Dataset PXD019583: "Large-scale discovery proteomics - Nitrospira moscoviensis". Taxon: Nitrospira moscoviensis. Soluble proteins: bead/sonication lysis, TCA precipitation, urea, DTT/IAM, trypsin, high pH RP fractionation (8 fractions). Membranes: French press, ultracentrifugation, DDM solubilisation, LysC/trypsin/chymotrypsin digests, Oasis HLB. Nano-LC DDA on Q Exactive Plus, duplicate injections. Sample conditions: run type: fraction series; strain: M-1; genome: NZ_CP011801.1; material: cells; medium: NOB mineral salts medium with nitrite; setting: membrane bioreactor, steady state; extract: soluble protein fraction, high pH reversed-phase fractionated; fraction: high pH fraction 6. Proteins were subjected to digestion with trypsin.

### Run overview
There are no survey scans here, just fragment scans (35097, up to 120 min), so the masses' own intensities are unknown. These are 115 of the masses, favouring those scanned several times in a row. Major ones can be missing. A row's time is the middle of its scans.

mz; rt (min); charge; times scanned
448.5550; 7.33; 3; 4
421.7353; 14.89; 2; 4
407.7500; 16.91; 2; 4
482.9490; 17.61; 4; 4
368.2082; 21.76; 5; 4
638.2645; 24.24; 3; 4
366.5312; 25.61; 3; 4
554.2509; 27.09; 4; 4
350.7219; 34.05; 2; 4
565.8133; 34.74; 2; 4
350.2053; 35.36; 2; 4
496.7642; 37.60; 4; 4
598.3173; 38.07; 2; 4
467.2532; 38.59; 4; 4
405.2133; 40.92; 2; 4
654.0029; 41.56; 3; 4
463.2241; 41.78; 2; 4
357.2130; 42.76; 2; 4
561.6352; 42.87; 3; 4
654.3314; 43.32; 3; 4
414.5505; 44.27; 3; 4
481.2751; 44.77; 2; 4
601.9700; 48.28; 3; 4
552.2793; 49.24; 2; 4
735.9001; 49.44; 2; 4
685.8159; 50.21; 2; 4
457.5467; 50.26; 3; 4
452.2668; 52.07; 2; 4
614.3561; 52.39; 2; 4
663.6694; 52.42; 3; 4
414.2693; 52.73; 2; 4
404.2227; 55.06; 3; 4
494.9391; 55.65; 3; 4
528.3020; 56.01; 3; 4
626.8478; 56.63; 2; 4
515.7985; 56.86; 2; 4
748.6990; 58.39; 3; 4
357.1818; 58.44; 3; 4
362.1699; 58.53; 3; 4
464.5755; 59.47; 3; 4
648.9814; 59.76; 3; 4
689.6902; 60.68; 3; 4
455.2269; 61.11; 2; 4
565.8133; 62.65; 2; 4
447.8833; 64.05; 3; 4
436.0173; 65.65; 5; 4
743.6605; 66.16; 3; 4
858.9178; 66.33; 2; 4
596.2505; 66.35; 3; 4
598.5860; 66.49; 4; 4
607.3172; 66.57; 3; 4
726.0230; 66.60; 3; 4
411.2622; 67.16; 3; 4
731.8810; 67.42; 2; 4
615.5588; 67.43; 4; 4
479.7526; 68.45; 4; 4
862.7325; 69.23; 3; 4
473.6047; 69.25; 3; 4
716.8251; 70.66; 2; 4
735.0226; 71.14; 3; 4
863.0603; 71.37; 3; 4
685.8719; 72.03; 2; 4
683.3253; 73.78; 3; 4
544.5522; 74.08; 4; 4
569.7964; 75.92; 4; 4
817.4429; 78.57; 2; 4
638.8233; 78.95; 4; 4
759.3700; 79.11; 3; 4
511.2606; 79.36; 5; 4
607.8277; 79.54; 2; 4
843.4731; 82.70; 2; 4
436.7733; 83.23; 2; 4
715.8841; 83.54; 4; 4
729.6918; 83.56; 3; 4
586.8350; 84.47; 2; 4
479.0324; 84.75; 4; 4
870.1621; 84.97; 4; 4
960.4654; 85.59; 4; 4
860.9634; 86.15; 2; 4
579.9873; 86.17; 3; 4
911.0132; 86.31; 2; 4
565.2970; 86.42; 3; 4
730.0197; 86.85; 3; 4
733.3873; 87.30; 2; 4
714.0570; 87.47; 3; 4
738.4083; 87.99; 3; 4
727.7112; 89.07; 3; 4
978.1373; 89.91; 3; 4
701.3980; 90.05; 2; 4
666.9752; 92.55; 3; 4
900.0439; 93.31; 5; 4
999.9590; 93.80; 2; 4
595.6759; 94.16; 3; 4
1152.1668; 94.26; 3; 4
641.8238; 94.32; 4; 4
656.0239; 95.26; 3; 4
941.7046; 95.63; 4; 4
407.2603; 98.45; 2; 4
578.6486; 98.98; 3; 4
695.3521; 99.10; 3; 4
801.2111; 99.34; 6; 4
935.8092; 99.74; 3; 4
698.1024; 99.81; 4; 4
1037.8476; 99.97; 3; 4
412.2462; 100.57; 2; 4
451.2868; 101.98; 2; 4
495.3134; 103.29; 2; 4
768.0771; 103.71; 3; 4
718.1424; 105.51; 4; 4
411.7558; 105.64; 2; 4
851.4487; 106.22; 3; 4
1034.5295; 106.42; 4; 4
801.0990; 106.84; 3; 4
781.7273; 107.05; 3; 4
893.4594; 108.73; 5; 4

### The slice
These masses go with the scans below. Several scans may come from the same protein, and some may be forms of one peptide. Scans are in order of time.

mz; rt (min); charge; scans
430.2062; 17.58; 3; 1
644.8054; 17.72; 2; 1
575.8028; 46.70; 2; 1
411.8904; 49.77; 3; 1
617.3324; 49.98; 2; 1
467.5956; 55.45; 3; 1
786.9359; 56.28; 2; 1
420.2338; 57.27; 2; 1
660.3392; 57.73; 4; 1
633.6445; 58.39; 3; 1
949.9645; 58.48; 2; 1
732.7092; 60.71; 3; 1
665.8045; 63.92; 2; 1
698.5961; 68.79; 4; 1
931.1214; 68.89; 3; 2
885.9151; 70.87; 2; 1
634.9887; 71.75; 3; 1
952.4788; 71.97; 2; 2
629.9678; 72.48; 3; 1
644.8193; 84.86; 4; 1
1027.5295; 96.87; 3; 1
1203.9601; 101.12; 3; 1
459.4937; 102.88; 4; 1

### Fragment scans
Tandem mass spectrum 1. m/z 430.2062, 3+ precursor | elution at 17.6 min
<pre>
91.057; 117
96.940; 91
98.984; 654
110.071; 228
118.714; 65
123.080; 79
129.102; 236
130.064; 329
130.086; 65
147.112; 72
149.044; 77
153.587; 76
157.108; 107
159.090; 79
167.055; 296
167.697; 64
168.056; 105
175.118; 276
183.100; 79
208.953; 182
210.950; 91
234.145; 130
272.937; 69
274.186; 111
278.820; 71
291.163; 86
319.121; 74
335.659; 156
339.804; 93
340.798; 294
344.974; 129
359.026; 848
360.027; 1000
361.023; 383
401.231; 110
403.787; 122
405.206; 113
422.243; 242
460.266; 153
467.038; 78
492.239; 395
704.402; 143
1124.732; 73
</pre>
Call: LTHC[Carbamidomethyl]WVSGGGSK (confidence 90%)
Fragment assignments: y6 = 492.239, y1-H2O = 129.102, immonium H = 110.071, y2 = 234.145, y5 = 405.206, y3 = 291.163, immonium W = 159.090, y1 = 147.112, y1-NH3 = 130.086

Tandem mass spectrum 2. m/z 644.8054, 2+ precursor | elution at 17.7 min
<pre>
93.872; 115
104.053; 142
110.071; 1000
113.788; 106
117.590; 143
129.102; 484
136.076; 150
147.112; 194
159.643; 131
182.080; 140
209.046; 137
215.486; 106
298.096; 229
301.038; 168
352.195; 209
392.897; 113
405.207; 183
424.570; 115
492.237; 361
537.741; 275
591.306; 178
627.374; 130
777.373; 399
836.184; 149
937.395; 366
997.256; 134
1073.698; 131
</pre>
Same neutral mass as scan 1, in a different charge state and at about the same time. Shared peaks include that scan's y1, y5 and y6.
Call: LTHC[Carbamidomethyl]WVSGGGSK (confidence 99%)
Fragment assignments: immonium H = 110.071, y1-H2O = 129.102, y6 = 492.237, y10 2+ = 537.741, HC[Carbamidomethyl] internal = 298.096, b3 = 352.195, y1 = 147.112, y5 = 405.207, y7 = 591.306

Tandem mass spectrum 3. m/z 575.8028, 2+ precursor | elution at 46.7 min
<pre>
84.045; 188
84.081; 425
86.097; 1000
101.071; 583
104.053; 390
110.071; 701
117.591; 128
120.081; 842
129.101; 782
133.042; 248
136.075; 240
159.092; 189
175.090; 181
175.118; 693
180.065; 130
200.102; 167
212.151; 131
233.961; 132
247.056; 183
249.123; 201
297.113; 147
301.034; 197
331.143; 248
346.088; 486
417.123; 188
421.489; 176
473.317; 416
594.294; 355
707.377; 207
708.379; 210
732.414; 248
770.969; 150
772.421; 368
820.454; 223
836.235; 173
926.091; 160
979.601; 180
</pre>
Call: MAQLIANYAR (confidence 90%)
Fragment assignments: immonium L/I = 86.097, y1 = 175.118, immonium Q = 101.071, immonium M = 104.053, y5 = 594.294, b3 = 331.143, immonium Y = 136.075, y7 = 820.454, y6 = 707.377, immonium Q-NH3 = 84.045, a2 = 175.090

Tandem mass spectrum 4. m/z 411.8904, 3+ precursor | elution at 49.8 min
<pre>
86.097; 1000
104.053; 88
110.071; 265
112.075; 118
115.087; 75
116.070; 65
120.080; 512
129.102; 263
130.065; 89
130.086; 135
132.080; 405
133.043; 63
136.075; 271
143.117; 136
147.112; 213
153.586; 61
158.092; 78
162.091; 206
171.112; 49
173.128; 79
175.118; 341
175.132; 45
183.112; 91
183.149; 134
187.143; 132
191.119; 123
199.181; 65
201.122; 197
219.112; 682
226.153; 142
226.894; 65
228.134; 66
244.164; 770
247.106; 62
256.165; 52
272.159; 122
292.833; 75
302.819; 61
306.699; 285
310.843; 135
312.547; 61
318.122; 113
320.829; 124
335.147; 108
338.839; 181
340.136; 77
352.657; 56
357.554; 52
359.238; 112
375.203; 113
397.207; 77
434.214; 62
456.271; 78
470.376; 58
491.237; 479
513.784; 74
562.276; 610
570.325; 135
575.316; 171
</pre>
Call: TGIISTVAGVC[Carbamidomethyl]R (confidence 99%)
Fragment assignments: immonium L/I = 86.097, a3 = 244.164, y5 = 562.276, y4 = 491.237, y1 = 175.118, b3 = 272.159, y2-NH3 = 318.122, y2 = 335.147, y1-NH3 = 158.092, VAG internal = 228.134, immonium C(cam) = 133.043, y3 = 434.214

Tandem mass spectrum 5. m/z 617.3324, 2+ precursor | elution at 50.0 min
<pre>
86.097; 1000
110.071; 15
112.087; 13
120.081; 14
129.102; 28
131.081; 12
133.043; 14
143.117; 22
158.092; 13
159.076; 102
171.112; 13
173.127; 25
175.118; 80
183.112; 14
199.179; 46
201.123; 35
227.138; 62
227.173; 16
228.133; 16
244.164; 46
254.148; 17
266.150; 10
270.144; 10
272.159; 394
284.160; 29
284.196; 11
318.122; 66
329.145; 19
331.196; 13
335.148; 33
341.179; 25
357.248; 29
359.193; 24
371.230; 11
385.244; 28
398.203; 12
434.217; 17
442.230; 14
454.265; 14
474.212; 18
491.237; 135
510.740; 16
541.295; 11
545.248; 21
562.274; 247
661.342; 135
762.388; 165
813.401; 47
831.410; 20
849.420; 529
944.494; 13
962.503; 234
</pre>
Same neutral mass as scan 4, at another charge and at about the same time. Shared peaks include scan 4's b3, y1, y2, y3, y4 and y5.
Call: TGIISTVAGVC[Carbamidomethyl]R (confidence 99%)
Fragment assignments: immonium L/I = 86.097, y8 = 849.420, b3 = 272.159, y5 = 562.274, y9 = 962.503, y7 = 762.388, y6 = 661.342, y4 = 491.237, b2 = 159.076, y1 = 175.118, y2-NH3 = 318.122, a3 = 244.164, II-CO internal = 199.179, IS internal = 201.123, y2 = 335.148, a4 = 357.248, b4 = 385.244, IS-CO internal = 173.127, STVA internal = 359.193, GI-CO internal = 143.117, y5-NH3 = 545.248, y8-H2O = 831.410, y4-NH3 = 474.212, b3-H2O = 254.148, y3 = 434.217, II internal = 227.173, VAG internal = 228.133, IS-H2O internal = 183.112, immonium C(cam) = 133.043, b5-H2O = 454.265, GI internal = 171.112, y1-NH3 = 158.092, y9-H2O = 944.494, immonium R-NH3 = 112.087, a2 = 131.081, GII internal = 284.196, GIIS internal = 371.230

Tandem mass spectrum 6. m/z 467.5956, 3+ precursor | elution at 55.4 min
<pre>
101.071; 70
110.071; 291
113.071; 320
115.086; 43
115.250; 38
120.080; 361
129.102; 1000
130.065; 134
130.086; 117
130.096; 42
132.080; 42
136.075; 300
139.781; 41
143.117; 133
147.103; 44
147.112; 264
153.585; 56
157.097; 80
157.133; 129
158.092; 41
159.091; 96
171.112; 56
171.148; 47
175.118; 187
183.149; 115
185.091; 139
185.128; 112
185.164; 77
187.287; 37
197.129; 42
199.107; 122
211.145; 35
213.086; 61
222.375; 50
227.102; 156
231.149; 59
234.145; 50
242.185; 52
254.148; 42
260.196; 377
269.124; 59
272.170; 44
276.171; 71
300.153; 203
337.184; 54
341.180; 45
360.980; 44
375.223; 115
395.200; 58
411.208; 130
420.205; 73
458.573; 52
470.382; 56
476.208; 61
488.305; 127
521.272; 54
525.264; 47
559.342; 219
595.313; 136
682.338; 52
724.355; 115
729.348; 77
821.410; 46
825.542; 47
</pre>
Call: FKPSPDGLALDLK (confidence 99%)
Fragment assignments: y1-H2O = 129.102, y2 = 260.196, immonium F = 120.080, y1 = 147.112, y5 = 559.342, ALD internal = 300.153, y4 = 488.305, y1-NH3 = 130.086, y3 = 375.223, b7 = 729.348, b2 = 276.171, y2-H2O = 242.185

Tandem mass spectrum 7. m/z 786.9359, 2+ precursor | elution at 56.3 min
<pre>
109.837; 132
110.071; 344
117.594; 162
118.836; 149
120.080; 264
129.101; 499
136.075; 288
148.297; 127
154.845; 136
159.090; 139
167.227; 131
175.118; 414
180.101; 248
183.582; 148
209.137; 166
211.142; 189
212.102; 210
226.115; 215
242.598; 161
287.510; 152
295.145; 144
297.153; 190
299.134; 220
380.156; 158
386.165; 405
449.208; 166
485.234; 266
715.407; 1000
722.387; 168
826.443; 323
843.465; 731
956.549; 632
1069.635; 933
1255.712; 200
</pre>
Call: STQSVLIQPLTGATR as its M+1 isotope (confidence 90%)
Fragment assignments: y7 = 715.407, y10 = 1069.635, y8 = 843.465, y9 = 956.549, y1 = 175.118, b4-H2O = 386.165, y8-NH3 = 826.443, b5-H2O = 485.234, b3-H2O = 299.134, PL internal = 211.142

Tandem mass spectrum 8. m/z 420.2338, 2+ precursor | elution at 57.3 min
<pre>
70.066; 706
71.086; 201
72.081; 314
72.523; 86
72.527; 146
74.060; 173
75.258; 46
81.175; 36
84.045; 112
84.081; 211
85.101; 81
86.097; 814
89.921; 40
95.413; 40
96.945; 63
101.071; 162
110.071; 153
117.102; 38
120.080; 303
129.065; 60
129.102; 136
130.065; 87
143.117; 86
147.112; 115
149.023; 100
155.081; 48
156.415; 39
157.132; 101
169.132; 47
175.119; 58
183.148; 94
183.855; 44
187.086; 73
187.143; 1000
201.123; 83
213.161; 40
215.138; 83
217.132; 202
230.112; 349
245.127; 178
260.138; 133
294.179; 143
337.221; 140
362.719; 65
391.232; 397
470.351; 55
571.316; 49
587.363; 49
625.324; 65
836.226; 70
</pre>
Call: TLSFPFK (confidence 90%)
Fragment assignments: a2 = 187.143, immonium L/I = 86.097, immonium P = 70.066, y3 = 391.232, immonium F = 120.080, immonium K-NH3 = 84.081, FP-CO internal = 217.132, FP internal = 245.127, a1 = 74.060, y2 = 294.179, y1-H2O = 129.102, y1 = 147.112, b2 = 215.138, LS internal = 201.123

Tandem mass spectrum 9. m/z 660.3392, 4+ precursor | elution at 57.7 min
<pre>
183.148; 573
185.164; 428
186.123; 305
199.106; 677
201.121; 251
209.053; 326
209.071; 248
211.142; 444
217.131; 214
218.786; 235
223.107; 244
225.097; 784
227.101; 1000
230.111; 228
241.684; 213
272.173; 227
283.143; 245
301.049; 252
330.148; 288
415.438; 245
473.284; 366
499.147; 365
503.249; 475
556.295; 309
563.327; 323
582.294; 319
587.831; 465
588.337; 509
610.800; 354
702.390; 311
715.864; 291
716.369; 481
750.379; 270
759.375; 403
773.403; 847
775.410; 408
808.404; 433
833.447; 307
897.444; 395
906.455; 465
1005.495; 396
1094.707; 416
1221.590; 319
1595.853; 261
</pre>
Call: SIEAHGAVLSELPIGASPQSHHFPR as its M+1 isotope (confidence 90%)
Fragment assignments: b16 2+ = 773.403, y13 2+ isotope = 716.369, y8 2+ = 503.249, y8 = 1005.495, y11 2+ = 610.800, y10 2+ = 582.294, y4 = 556.295, y13 2+ = 715.864, b2 = 201.121, y2 = 272.173

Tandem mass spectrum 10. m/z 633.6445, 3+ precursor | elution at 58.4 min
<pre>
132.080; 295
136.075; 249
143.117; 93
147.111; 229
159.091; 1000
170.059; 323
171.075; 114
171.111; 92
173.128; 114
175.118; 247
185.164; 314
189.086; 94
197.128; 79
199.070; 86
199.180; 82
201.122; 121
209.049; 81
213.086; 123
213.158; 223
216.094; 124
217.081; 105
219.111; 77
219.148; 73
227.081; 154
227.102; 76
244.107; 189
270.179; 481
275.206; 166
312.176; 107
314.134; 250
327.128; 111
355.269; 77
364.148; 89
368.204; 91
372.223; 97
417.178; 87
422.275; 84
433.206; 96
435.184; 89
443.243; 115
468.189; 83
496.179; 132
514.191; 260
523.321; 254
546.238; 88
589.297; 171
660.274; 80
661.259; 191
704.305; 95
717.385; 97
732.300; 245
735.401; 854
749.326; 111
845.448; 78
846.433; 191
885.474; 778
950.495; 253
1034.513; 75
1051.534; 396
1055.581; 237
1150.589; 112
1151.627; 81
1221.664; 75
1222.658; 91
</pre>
Call: WGASEFAVTSQPDTFKK (confidence 99%)
Fragment assignments: immonium W = 159.091, y6 = 735.401, y9 = 1051.534, y4 = 523.321, y8 = 950.495, PDT internal = 314.134, y1 = 147.111, y7-NH3 = 846.433, b2 = 244.107, PDTFK internal = 589.297, y2 = 275.206, y10 = 1150.589, b7 = 749.326, y6-H2O = 717.385, y6 2+ = 368.204, SEF internal = 364.148, ASEF internal = 435.184, y3 = 422.275, b6-H2O = 660.274, y7-H2O = 845.448, y9-NH3 = 1034.513

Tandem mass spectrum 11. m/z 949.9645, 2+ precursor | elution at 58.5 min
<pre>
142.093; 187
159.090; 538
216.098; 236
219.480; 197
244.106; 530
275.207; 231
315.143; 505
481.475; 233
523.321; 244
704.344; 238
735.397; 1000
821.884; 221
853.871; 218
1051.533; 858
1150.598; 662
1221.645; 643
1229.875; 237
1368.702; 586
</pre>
The same neutral mass as scan 10, in a different charge state and at about the same time. Shared peaks include that scan's b2, y2, y4, y6, y9 and y10.
Call: WGASEFAVTSQPDTFKK (confidence 99%)
Fragment assignments: y6 = 735.397, y9 = 1051.533, y10 = 1150.598, y11 = 1221.645, y12 = 1368.702, immonium W = 159.090, b2 = 244.106, b3 = 315.143, y4 = 523.321, SQ internal = 216.098, y2 = 275.207

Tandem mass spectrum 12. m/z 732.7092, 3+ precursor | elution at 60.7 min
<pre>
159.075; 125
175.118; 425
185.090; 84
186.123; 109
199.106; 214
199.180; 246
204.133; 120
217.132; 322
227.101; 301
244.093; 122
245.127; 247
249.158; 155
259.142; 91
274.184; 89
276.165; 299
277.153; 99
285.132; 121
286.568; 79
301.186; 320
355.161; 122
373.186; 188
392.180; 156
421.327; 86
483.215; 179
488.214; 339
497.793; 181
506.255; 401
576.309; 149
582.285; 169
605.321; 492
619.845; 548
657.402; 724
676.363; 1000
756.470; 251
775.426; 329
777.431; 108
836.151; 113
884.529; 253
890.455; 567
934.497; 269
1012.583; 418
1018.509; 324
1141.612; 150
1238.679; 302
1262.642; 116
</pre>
Call: IKQTFASASPFQDVAVTETR (confidence 90%)
Fragment assignments: y6 = 676.363, y8 = 890.455, y5 = 605.321, y1 = 175.118, y4 = 506.255, PFQD internal = 488.214, y7 = 775.426, y9 = 1018.509, y2 = 276.165, b9 = 934.497, PFQ internal = 373.186, y11 = 1262.642, y2-NH3 = 259.142

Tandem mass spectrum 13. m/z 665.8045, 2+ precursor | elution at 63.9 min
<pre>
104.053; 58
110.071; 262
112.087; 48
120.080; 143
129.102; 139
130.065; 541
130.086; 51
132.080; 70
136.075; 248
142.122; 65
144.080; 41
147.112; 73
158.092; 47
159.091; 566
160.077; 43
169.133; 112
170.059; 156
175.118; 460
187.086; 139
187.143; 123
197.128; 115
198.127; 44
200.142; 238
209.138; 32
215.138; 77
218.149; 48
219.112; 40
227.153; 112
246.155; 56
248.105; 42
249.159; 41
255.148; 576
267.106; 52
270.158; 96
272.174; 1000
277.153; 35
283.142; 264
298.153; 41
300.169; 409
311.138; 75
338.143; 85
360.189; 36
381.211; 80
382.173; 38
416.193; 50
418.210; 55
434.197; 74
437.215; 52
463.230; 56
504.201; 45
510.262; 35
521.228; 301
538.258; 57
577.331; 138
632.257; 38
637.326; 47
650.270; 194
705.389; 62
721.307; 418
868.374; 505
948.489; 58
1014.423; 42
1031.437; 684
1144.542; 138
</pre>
Call: WLYFAESGSDR (confidence 99%)
Fragment assignments: a2 = 272.174, y9 = 1031.437, immonium W = 159.091, y8 = 868.374, y1 = 175.118, y7 = 721.307, b2 = 300.169, y5 = 521.228, YF-CO internal = 283.142, immonium Y = 136.075, y6 = 650.270, immonium F = 120.080, YF internal = 311.138, y4 = 434.197, b3 = 463.230, immonium R-NH3 = 112.087, y1-NH3 = 158.092, y5-NH3 = 504.201, LY-CO internal = 249.159, FA internal = 219.112, YFA internal = 382.173, y6-H2O = 632.257, LY internal = 277.153
Likely interfering peptide: ITTVAEHVPVGWGAPVYAK, 3+, precursor 665.69. Ions: y1 = 147.112, b2 = 215.138, y2 = 218.149, y3 = 381.211, y5 = 577.331, y7 = 705.389, y9 = 948.489

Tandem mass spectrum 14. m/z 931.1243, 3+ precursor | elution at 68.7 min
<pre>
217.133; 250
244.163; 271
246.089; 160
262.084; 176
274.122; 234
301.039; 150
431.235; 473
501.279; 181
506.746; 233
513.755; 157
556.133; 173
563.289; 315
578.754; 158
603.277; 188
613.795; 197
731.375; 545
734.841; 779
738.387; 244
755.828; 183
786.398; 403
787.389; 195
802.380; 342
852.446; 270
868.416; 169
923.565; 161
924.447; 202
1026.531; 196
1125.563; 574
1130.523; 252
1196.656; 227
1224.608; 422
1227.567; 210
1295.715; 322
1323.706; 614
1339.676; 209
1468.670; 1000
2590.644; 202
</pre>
Call: LC[Carbamidomethyl]PVGREDVVVVPFSSFGDKGDQGAR (confidence 90%)
Fragment assignments: y14 = 1468.670, y14 2+ = 734.841, b12 = 1323.706, b10 = 1125.563, y7 = 731.375, y4 = 431.235, a12 = 1295.715, b10 2+ = 563.289, b2 = 274.122, y6 = 603.277, b9 2+ = 513.755

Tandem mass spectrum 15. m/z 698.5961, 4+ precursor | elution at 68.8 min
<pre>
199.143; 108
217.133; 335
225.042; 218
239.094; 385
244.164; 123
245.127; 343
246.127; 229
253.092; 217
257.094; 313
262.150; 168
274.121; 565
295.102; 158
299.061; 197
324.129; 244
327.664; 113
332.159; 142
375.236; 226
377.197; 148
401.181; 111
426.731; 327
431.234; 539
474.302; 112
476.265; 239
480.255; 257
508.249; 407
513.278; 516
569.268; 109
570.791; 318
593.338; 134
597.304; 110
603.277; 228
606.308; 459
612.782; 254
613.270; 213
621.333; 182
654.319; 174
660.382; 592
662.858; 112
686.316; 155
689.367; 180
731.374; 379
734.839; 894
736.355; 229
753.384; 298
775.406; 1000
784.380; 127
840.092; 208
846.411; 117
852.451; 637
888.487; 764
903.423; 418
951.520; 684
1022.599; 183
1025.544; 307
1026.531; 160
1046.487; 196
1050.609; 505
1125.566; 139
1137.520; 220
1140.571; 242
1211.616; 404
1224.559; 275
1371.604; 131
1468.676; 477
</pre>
The same neutral mass as scan 14, at another charge and at about the same time. Shared peaks include scan 14's b2, b10, y4, y6, y7, y14 and y14 2+.
Call: LC[Carbamidomethyl]PVGREDVVVVPFSSFGDKGDQGAR (confidence 90%)
Fragment assignments: b14-H2O 2+ = 775.406, y14 2+ = 734.839, b2 = 274.121, y4 = 431.234, y14 = 1468.676, y9 = 903.423, y7 = 731.374, y12 = 1224.559, y12 2+ = 612.782, a2 = 246.127, y6 = 603.277, y11 = 1137.520, y24 3+ = 840.092, y20-NH3 2+ = 1046.487, PVGRED internal = 654.319, y13 2+ = 686.316, PFS internal = 332.159, b10 = 1125.566, y13 = 1371.604, y15 2+ = 784.380, y8 = 846.411, y11 2+ = 569.268
Likely interfering peptide: AIADHIDWVLSR, 2+, precursor 698.37. Ions: y2 = 262.150, y3 = 375.236, y4 = 474.302, b5 = 508.249, b6 = 621.333, y5 = 660.382, b7 = 736.355, y7 = 888.487, y8 = 1025.544, y9 = 1140.571, y10 = 1211.616

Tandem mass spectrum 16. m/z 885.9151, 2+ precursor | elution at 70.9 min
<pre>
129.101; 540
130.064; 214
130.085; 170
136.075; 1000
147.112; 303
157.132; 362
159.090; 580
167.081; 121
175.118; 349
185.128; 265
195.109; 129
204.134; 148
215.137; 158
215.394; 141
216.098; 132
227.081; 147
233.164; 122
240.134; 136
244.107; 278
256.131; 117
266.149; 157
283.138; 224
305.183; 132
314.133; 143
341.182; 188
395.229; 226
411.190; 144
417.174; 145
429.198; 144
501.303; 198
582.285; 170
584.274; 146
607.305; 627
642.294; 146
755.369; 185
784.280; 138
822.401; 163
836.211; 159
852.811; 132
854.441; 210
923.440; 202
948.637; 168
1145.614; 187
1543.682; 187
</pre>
Against scan 10, this peptide measures about 128.10 Da lighter. The peaks in common include that scan's b2 and y1. Moved by the same mass: scan 10's y4 to 395.229 (y3 here), y6 to 607.305 (y5 here), y8 to 822.401 (y7 here), y9 to 923.440 (y8 here).
Call: WGASEFAVTSQPDTFK (confidence 90%)
Fragment assignments: y5 = 607.305, immonium W = 159.090, y1-H2O = 129.101, y1 = 147.112, b2 = 244.107, y3 = 395.229, y8 = 923.440, y14-H2O 2+ = 755.369, y1-NH3 = 130.085, y7 = 822.401, PDT internal = 314.133, GAS internal = 216.098

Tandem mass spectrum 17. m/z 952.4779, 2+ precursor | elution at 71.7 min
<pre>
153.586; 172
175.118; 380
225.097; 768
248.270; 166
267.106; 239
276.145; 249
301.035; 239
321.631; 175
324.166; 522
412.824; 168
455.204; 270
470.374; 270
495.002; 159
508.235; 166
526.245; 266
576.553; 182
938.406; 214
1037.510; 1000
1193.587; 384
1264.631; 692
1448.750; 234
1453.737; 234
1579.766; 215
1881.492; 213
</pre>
Call: HSVMAIAGVPATAYEMVR as its M+1 isotope (confidence 90%)
Fragment assignments: y9 = 1037.510, b2 = 225.097, y12 = 1264.631, b3 = 324.166, y11 = 1193.587, y1 = 175.118, b4 = 455.204, b5 = 526.245, y14 = 1448.750, y15 = 1579.766, b5-H2O = 508.235

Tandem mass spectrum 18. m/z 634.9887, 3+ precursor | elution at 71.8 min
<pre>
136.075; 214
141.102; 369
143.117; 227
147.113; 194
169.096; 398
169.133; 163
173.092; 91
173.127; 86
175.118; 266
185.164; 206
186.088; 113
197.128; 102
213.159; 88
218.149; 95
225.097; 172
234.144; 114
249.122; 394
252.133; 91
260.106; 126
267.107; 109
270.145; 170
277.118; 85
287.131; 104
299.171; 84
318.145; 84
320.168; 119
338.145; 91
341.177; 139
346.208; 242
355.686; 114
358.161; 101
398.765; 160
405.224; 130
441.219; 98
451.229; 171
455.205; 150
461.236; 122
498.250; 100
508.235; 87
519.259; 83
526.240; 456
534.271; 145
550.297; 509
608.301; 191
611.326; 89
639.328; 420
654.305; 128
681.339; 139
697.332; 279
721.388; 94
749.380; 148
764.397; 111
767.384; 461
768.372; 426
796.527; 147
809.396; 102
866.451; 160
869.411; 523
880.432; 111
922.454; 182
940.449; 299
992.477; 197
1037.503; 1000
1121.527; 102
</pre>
Call: HSVMAIAGVPATAYEMVR (confidence 99%)
Fragment assignments: y9 = 1037.503, y7 = 869.411, b8 = 767.384, b5 = 526.240, y6 = 768.372, b6 = 639.328, PA internal = 169.096, PA-CO internal = 141.102, y8 = 940.449, y5 = 697.332, y1 = 175.118, immonium Y = 136.075, y8-H2O = 922.454, b2 = 225.097, PAT internal = 270.145, VP-CO internal = 169.133, b9 = 866.451, b4 = 455.205, b8-H2O = 749.380, y4 = 534.271, y3 = 405.224, b6 2+ = 320.168, b7 2+ = 355.686, VP internal = 197.128, a5 = 498.250, PAT-H2O internal = 252.133, AT internal = 173.092, a6 = 611.326, b5-H2O = 508.235, SVM internal = 318.145, y9 2+ = 519.259
Likely interfering peptide: HEAIVMQAVSATGQLMSK, 3+, precursor 634.32. Ions: y1 = 147.113, y2 = 234.144, b2 = 267.107, b3 = 338.145, b4 = 451.229, b5 = 550.297, b6 = 681.339, y7 = 764.397, b7 = 809.396, b8 = 880.432

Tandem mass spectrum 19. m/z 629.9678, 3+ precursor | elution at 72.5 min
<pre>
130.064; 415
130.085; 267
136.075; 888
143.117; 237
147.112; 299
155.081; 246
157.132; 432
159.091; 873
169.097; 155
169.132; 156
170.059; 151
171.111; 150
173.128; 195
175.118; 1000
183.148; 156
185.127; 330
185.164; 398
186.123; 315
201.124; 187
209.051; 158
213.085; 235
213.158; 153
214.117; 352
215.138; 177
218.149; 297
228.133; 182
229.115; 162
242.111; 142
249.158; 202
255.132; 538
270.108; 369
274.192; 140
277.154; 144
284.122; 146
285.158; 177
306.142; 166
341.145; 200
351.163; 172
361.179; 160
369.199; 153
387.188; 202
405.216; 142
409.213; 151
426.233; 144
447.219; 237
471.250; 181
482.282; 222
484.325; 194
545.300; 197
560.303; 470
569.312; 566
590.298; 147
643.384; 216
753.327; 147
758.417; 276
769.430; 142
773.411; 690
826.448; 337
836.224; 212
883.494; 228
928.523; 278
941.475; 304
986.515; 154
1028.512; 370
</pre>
Call: GPDALGYWSDGSISLGHR (confidence 99%)
Fragment assignments: y1 = 175.118, immonium Y = 136.075, immonium W = 159.091, y5 = 569.312, y10 = 1028.512, b3 = 270.108, y8 = 826.448, y9 = 941.475, b2 = 155.081, y4 = 482.282, b4 = 341.145, y9 2+ = 471.250, y5 2+ = 285.158, y3 = 369.199, PDA internal = 284.122, y8-NH3 2+ = 405.216, a3 = 242.111, y7 = 769.430

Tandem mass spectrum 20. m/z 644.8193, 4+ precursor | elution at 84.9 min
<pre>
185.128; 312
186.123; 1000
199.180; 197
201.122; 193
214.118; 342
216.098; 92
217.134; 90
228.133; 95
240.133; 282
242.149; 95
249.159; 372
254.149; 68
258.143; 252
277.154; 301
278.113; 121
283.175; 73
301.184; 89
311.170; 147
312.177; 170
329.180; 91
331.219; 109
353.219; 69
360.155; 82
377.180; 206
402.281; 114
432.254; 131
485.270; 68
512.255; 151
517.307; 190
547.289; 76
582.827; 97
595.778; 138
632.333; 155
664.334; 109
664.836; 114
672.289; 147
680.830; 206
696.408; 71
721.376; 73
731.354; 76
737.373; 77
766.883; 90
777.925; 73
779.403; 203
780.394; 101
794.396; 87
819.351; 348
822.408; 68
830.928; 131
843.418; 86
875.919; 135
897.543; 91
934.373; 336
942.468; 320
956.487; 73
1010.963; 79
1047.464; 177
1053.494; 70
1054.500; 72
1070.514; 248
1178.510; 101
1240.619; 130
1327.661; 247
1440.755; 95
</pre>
Call: IAGSLIGGIKETQEMLDFC[Carbamidomethyl]AEHR as its M+1 isotope (confidence 99%)
Fragment assignments: y6 = 819.351, y7 = 934.373, b2 = 185.128, GSL-H2O internal = 240.133, GSL internal = 258.143, y8 = 1047.464, y2 = 312.177, y4 = 512.255, b4-H2O = 311.170, y5 = 672.289, y9 = 1178.510, b3 = 242.149, IGG internal = 228.133, AGS internal = 216.098, b4 = 329.180, a4 = 301.184, MLD internal = 360.155, y17 2+ = 1010.963

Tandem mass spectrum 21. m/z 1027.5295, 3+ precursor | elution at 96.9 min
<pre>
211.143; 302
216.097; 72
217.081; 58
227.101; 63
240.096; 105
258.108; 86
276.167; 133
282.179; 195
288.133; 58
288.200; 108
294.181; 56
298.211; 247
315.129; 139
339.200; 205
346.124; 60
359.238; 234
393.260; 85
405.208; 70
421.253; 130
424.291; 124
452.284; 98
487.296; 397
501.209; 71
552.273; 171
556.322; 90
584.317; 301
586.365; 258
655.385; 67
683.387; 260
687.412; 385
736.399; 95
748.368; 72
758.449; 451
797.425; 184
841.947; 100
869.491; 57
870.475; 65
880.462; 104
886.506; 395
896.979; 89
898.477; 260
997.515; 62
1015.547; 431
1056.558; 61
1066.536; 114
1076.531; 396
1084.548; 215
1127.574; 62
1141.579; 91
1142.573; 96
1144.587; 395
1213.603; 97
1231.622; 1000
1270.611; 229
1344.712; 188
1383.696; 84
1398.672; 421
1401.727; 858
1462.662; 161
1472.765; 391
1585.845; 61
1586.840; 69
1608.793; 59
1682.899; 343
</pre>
Call: GILHYVNTWGEQPLAGLSEEQATVQALR (confidence 99%)
Fragment assignments: y11 = 1231.622, y13 = 1401.727, y7 = 758.449, y9 = 1015.547, b12 = 1398.672, y4 = 487.296, y8 = 886.506, y10 = 1144.587, y14 = 1472.765, y6 = 687.412, y16 = 1682.899, PL internal = 211.143, b5 = 584.317, b6 = 683.387, b8 = 898.477, y5 = 586.365, y3 = 359.238, b11 = 1270.611, b9 = 1084.548, QPL internal = 339.200, PLA internal = 282.179, y12 = 1344.712, b7 = 797.425, GEQ internal = 315.129, b4 = 421.253, b9-H2O = 1066.536, y2 = 288.200, EQ-H2O internal = 240.096, b8-H2O = 880.462, y16 2+ = 841.947, PLAGL internal = 452.284, y11-H2O = 1213.603, y21 2+ = 1142.573, b10 = 1141.579, a5 = 556.322, y17-H2O 2+ = 896.979, EQ internal = 258.108, a4 = 393.260, b13 2+ = 748.368, NT internal = 216.097, WGEQ internal = 501.209, y15 isotope = 1586.840, a6 = 655.385, a8 = 870.475, y10-NH3 = 1127.574, y15 = 1585.845, a9 = 1056.558, SEE internal = 346.124, b14 = 1608.793, TW internal = 288.133, SE internal = 217.081

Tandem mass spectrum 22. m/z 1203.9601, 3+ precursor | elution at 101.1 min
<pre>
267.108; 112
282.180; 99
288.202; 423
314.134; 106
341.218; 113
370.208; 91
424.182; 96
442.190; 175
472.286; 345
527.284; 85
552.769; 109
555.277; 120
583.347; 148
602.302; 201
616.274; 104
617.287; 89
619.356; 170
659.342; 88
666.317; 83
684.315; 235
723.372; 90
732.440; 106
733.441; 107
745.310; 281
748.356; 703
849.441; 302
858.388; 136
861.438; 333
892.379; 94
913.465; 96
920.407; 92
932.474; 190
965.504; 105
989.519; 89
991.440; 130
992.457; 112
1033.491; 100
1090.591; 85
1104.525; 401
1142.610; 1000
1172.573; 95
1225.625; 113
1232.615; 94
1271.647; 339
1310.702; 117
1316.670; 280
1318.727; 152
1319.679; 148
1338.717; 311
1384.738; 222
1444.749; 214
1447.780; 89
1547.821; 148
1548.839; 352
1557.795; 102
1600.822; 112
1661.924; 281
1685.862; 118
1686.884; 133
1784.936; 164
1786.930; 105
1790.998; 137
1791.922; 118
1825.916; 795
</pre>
Call: LVGADPDHDLAVLQIQVPESQLEPLAIGSSNDLR (confidence 90%)
Fragment assignments: y11 = 1142.610, y17 = 1825.916, y7 = 748.356, y2 = 288.202, b11 = 1104.525, y12 = 1271.647, y8 = 861.438, b13 = 1316.670, PESQLE internal = 684.315, y13 = 1384.738, b14 = 1444.749, b12 2+ = 602.302, y9 = 932.474, PESQ internal = 442.190, b17 = 1784.936, PESQL internal = 555.277, b16 = 1685.862, b23-H2O 2+ = 1225.625, b4 = 341.218, b11 2+ = 552.769, PES internal = 314.134, b10 = 1033.491, PLA internal = 282.180, y17 2+ = 913.465, b9 = 920.407, QIQ internal = 370.208

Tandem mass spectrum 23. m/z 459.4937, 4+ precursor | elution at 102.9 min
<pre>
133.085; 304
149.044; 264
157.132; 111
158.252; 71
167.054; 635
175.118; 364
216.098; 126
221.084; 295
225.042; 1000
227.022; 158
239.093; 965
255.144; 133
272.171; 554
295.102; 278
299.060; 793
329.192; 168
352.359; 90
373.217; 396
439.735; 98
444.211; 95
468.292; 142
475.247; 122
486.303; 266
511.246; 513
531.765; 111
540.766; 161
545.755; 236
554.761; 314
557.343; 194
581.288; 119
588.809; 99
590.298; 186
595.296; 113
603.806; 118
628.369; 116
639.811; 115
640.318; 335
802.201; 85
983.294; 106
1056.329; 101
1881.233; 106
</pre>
Call: none found

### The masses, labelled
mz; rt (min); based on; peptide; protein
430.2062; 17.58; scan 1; LTHC[Carbamidomethyl]WVSGGGSK; GspL periplasmic domain-containing protein (A0A0K2GC50)
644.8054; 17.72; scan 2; LTHC[Carbamidomethyl]WVSGGGSK; GspL periplasmic domain-containing protein (A0A0K2GC50)
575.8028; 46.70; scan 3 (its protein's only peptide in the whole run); MAQLIANYAR; Photosynthesis system II assembly factor Ycf48/Hcf136-like domain-containing protein (A0A0K2GA26) (rests on one peptide)
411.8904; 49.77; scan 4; TGIISTVAGVC[Carbamidomethyl]R; Teneurin NHL domain-containing protein (A0A0K2GGC8)
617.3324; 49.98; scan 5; TGIISTVAGVC[Carbamidomethyl]R; Teneurin NHL domain-containing protein (A0A0K2GGC8)
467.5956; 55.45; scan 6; FKPSPDGLALDLK; GspL periplasmic domain-containing protein (A0A0K2GC50)
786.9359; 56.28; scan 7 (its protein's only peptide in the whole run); STQSVLIQPLTGATR as its M+1 isotope; Photosynthesis system II assembly factor Ycf48/Hcf136-like domain-containing protein (A0A0K2GA26) (rests on one peptide)
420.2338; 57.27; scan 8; TLSFPFK; GspL periplasmic domain-containing protein (A0A0K2GC50)
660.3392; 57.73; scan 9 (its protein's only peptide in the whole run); SIEAHGAVLSELPIGASPQSHHFPR as its M+1 isotope; smf (rests on one peptide)
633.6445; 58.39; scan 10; WGASEFAVTSQPDTFKK; adhC
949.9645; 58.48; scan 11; WGASEFAVTSQPDTFKK; adhC
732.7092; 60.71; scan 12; IKQTFASASPFQDVAVTETR; GspL periplasmic domain-containing protein (A0A0K2GC50)
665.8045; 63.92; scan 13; WLYFAESGSDR; Teneurin NHL domain-containing protein (A0A0K2GGC8)
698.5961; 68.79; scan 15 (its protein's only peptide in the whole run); LC[Carbamidomethyl]PVGREDVVVVPFSSFGDKGDQGAR; Lipoprotein (A0A0K2GAQ7) (rests on one peptide)
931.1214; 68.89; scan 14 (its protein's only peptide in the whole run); LC[Carbamidomethyl]PVGREDVVVVPFSSFGDKGDQGAR; Lipoprotein (A0A0K2GAQ7) (rests on one peptide)
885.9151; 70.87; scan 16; WGASEFAVTSQPDTFK; adhC
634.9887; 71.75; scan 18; HSVMAIAGVPATAYEMVR; Putative Proteasome, beta subunit (A0A0K2G8F0)
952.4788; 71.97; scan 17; HSVMAIAGVPATAYEMVR as its M+1 isotope; Putative Proteasome, beta subunit (A0A0K2G8F0)
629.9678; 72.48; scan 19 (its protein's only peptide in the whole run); GPDALGYWSDGSISLGHR; asparagine synthase (glutamine-hydrolyzing) (A0A0K2GGA1) (rests on one peptide)
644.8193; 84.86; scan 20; IAGSLIGGIKETQEMLDFC[Carbamidomethyl]AEHR as its M+1 isotope; adhC
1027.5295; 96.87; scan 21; GILHYVNTWGEQPLAGLSEEQATVQALR; Putative Proteasome, beta subunit (A0A0K2G8F0)
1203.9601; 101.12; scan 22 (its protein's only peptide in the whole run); LVGADPDHDLAVLQIQVPESQLEPLAIGSSNDLR; Peptidase S1C, HtrA family (A0A0K2G8P6) (rests on one peptide)
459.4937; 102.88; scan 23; not assigned; -

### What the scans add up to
- Scans 1, 2, 6, 8 and 12: 4 peptides of GspL periplasmic domain-containing protein (NITMOv2_2113, A0A0K2GC50). These scans cover residues 84-90, 277-288, 338-350 and 489-508 of its 526 residues.
- Scans 3 and 7: 2 peptides of Photosynthesis system II assembly factor Ycf48/Hcf136-like domain-containing protein (NITMOv2_1373, A0A0K2GA26). These scans cover residues 326-340 and 906-915 of its 1035 residues.
- Scans 4, 5 and 13: 2 peptides of Teneurin NHL domain-containing protein (NITMOv2_3618, A0A0K2GGC8). These scans cover residues 49-59 and 281-292 of its 417 residues.
- Scans 10, 11, 16 and 20: 3 peptides of Alcohol dehydrogenase, NADP-dependent (adhC, A0A0K2GIJ3). These scans cover residues 217-233 and 288-310 of its 347 residues.
- Scans 17, 18 and 21: 2 peptides of Putative Proteasome, beta subunit (NITMOv2_0803, A0A0K2G8F0). These scans cover residues 73-90 and 177-204 of its 257 residues.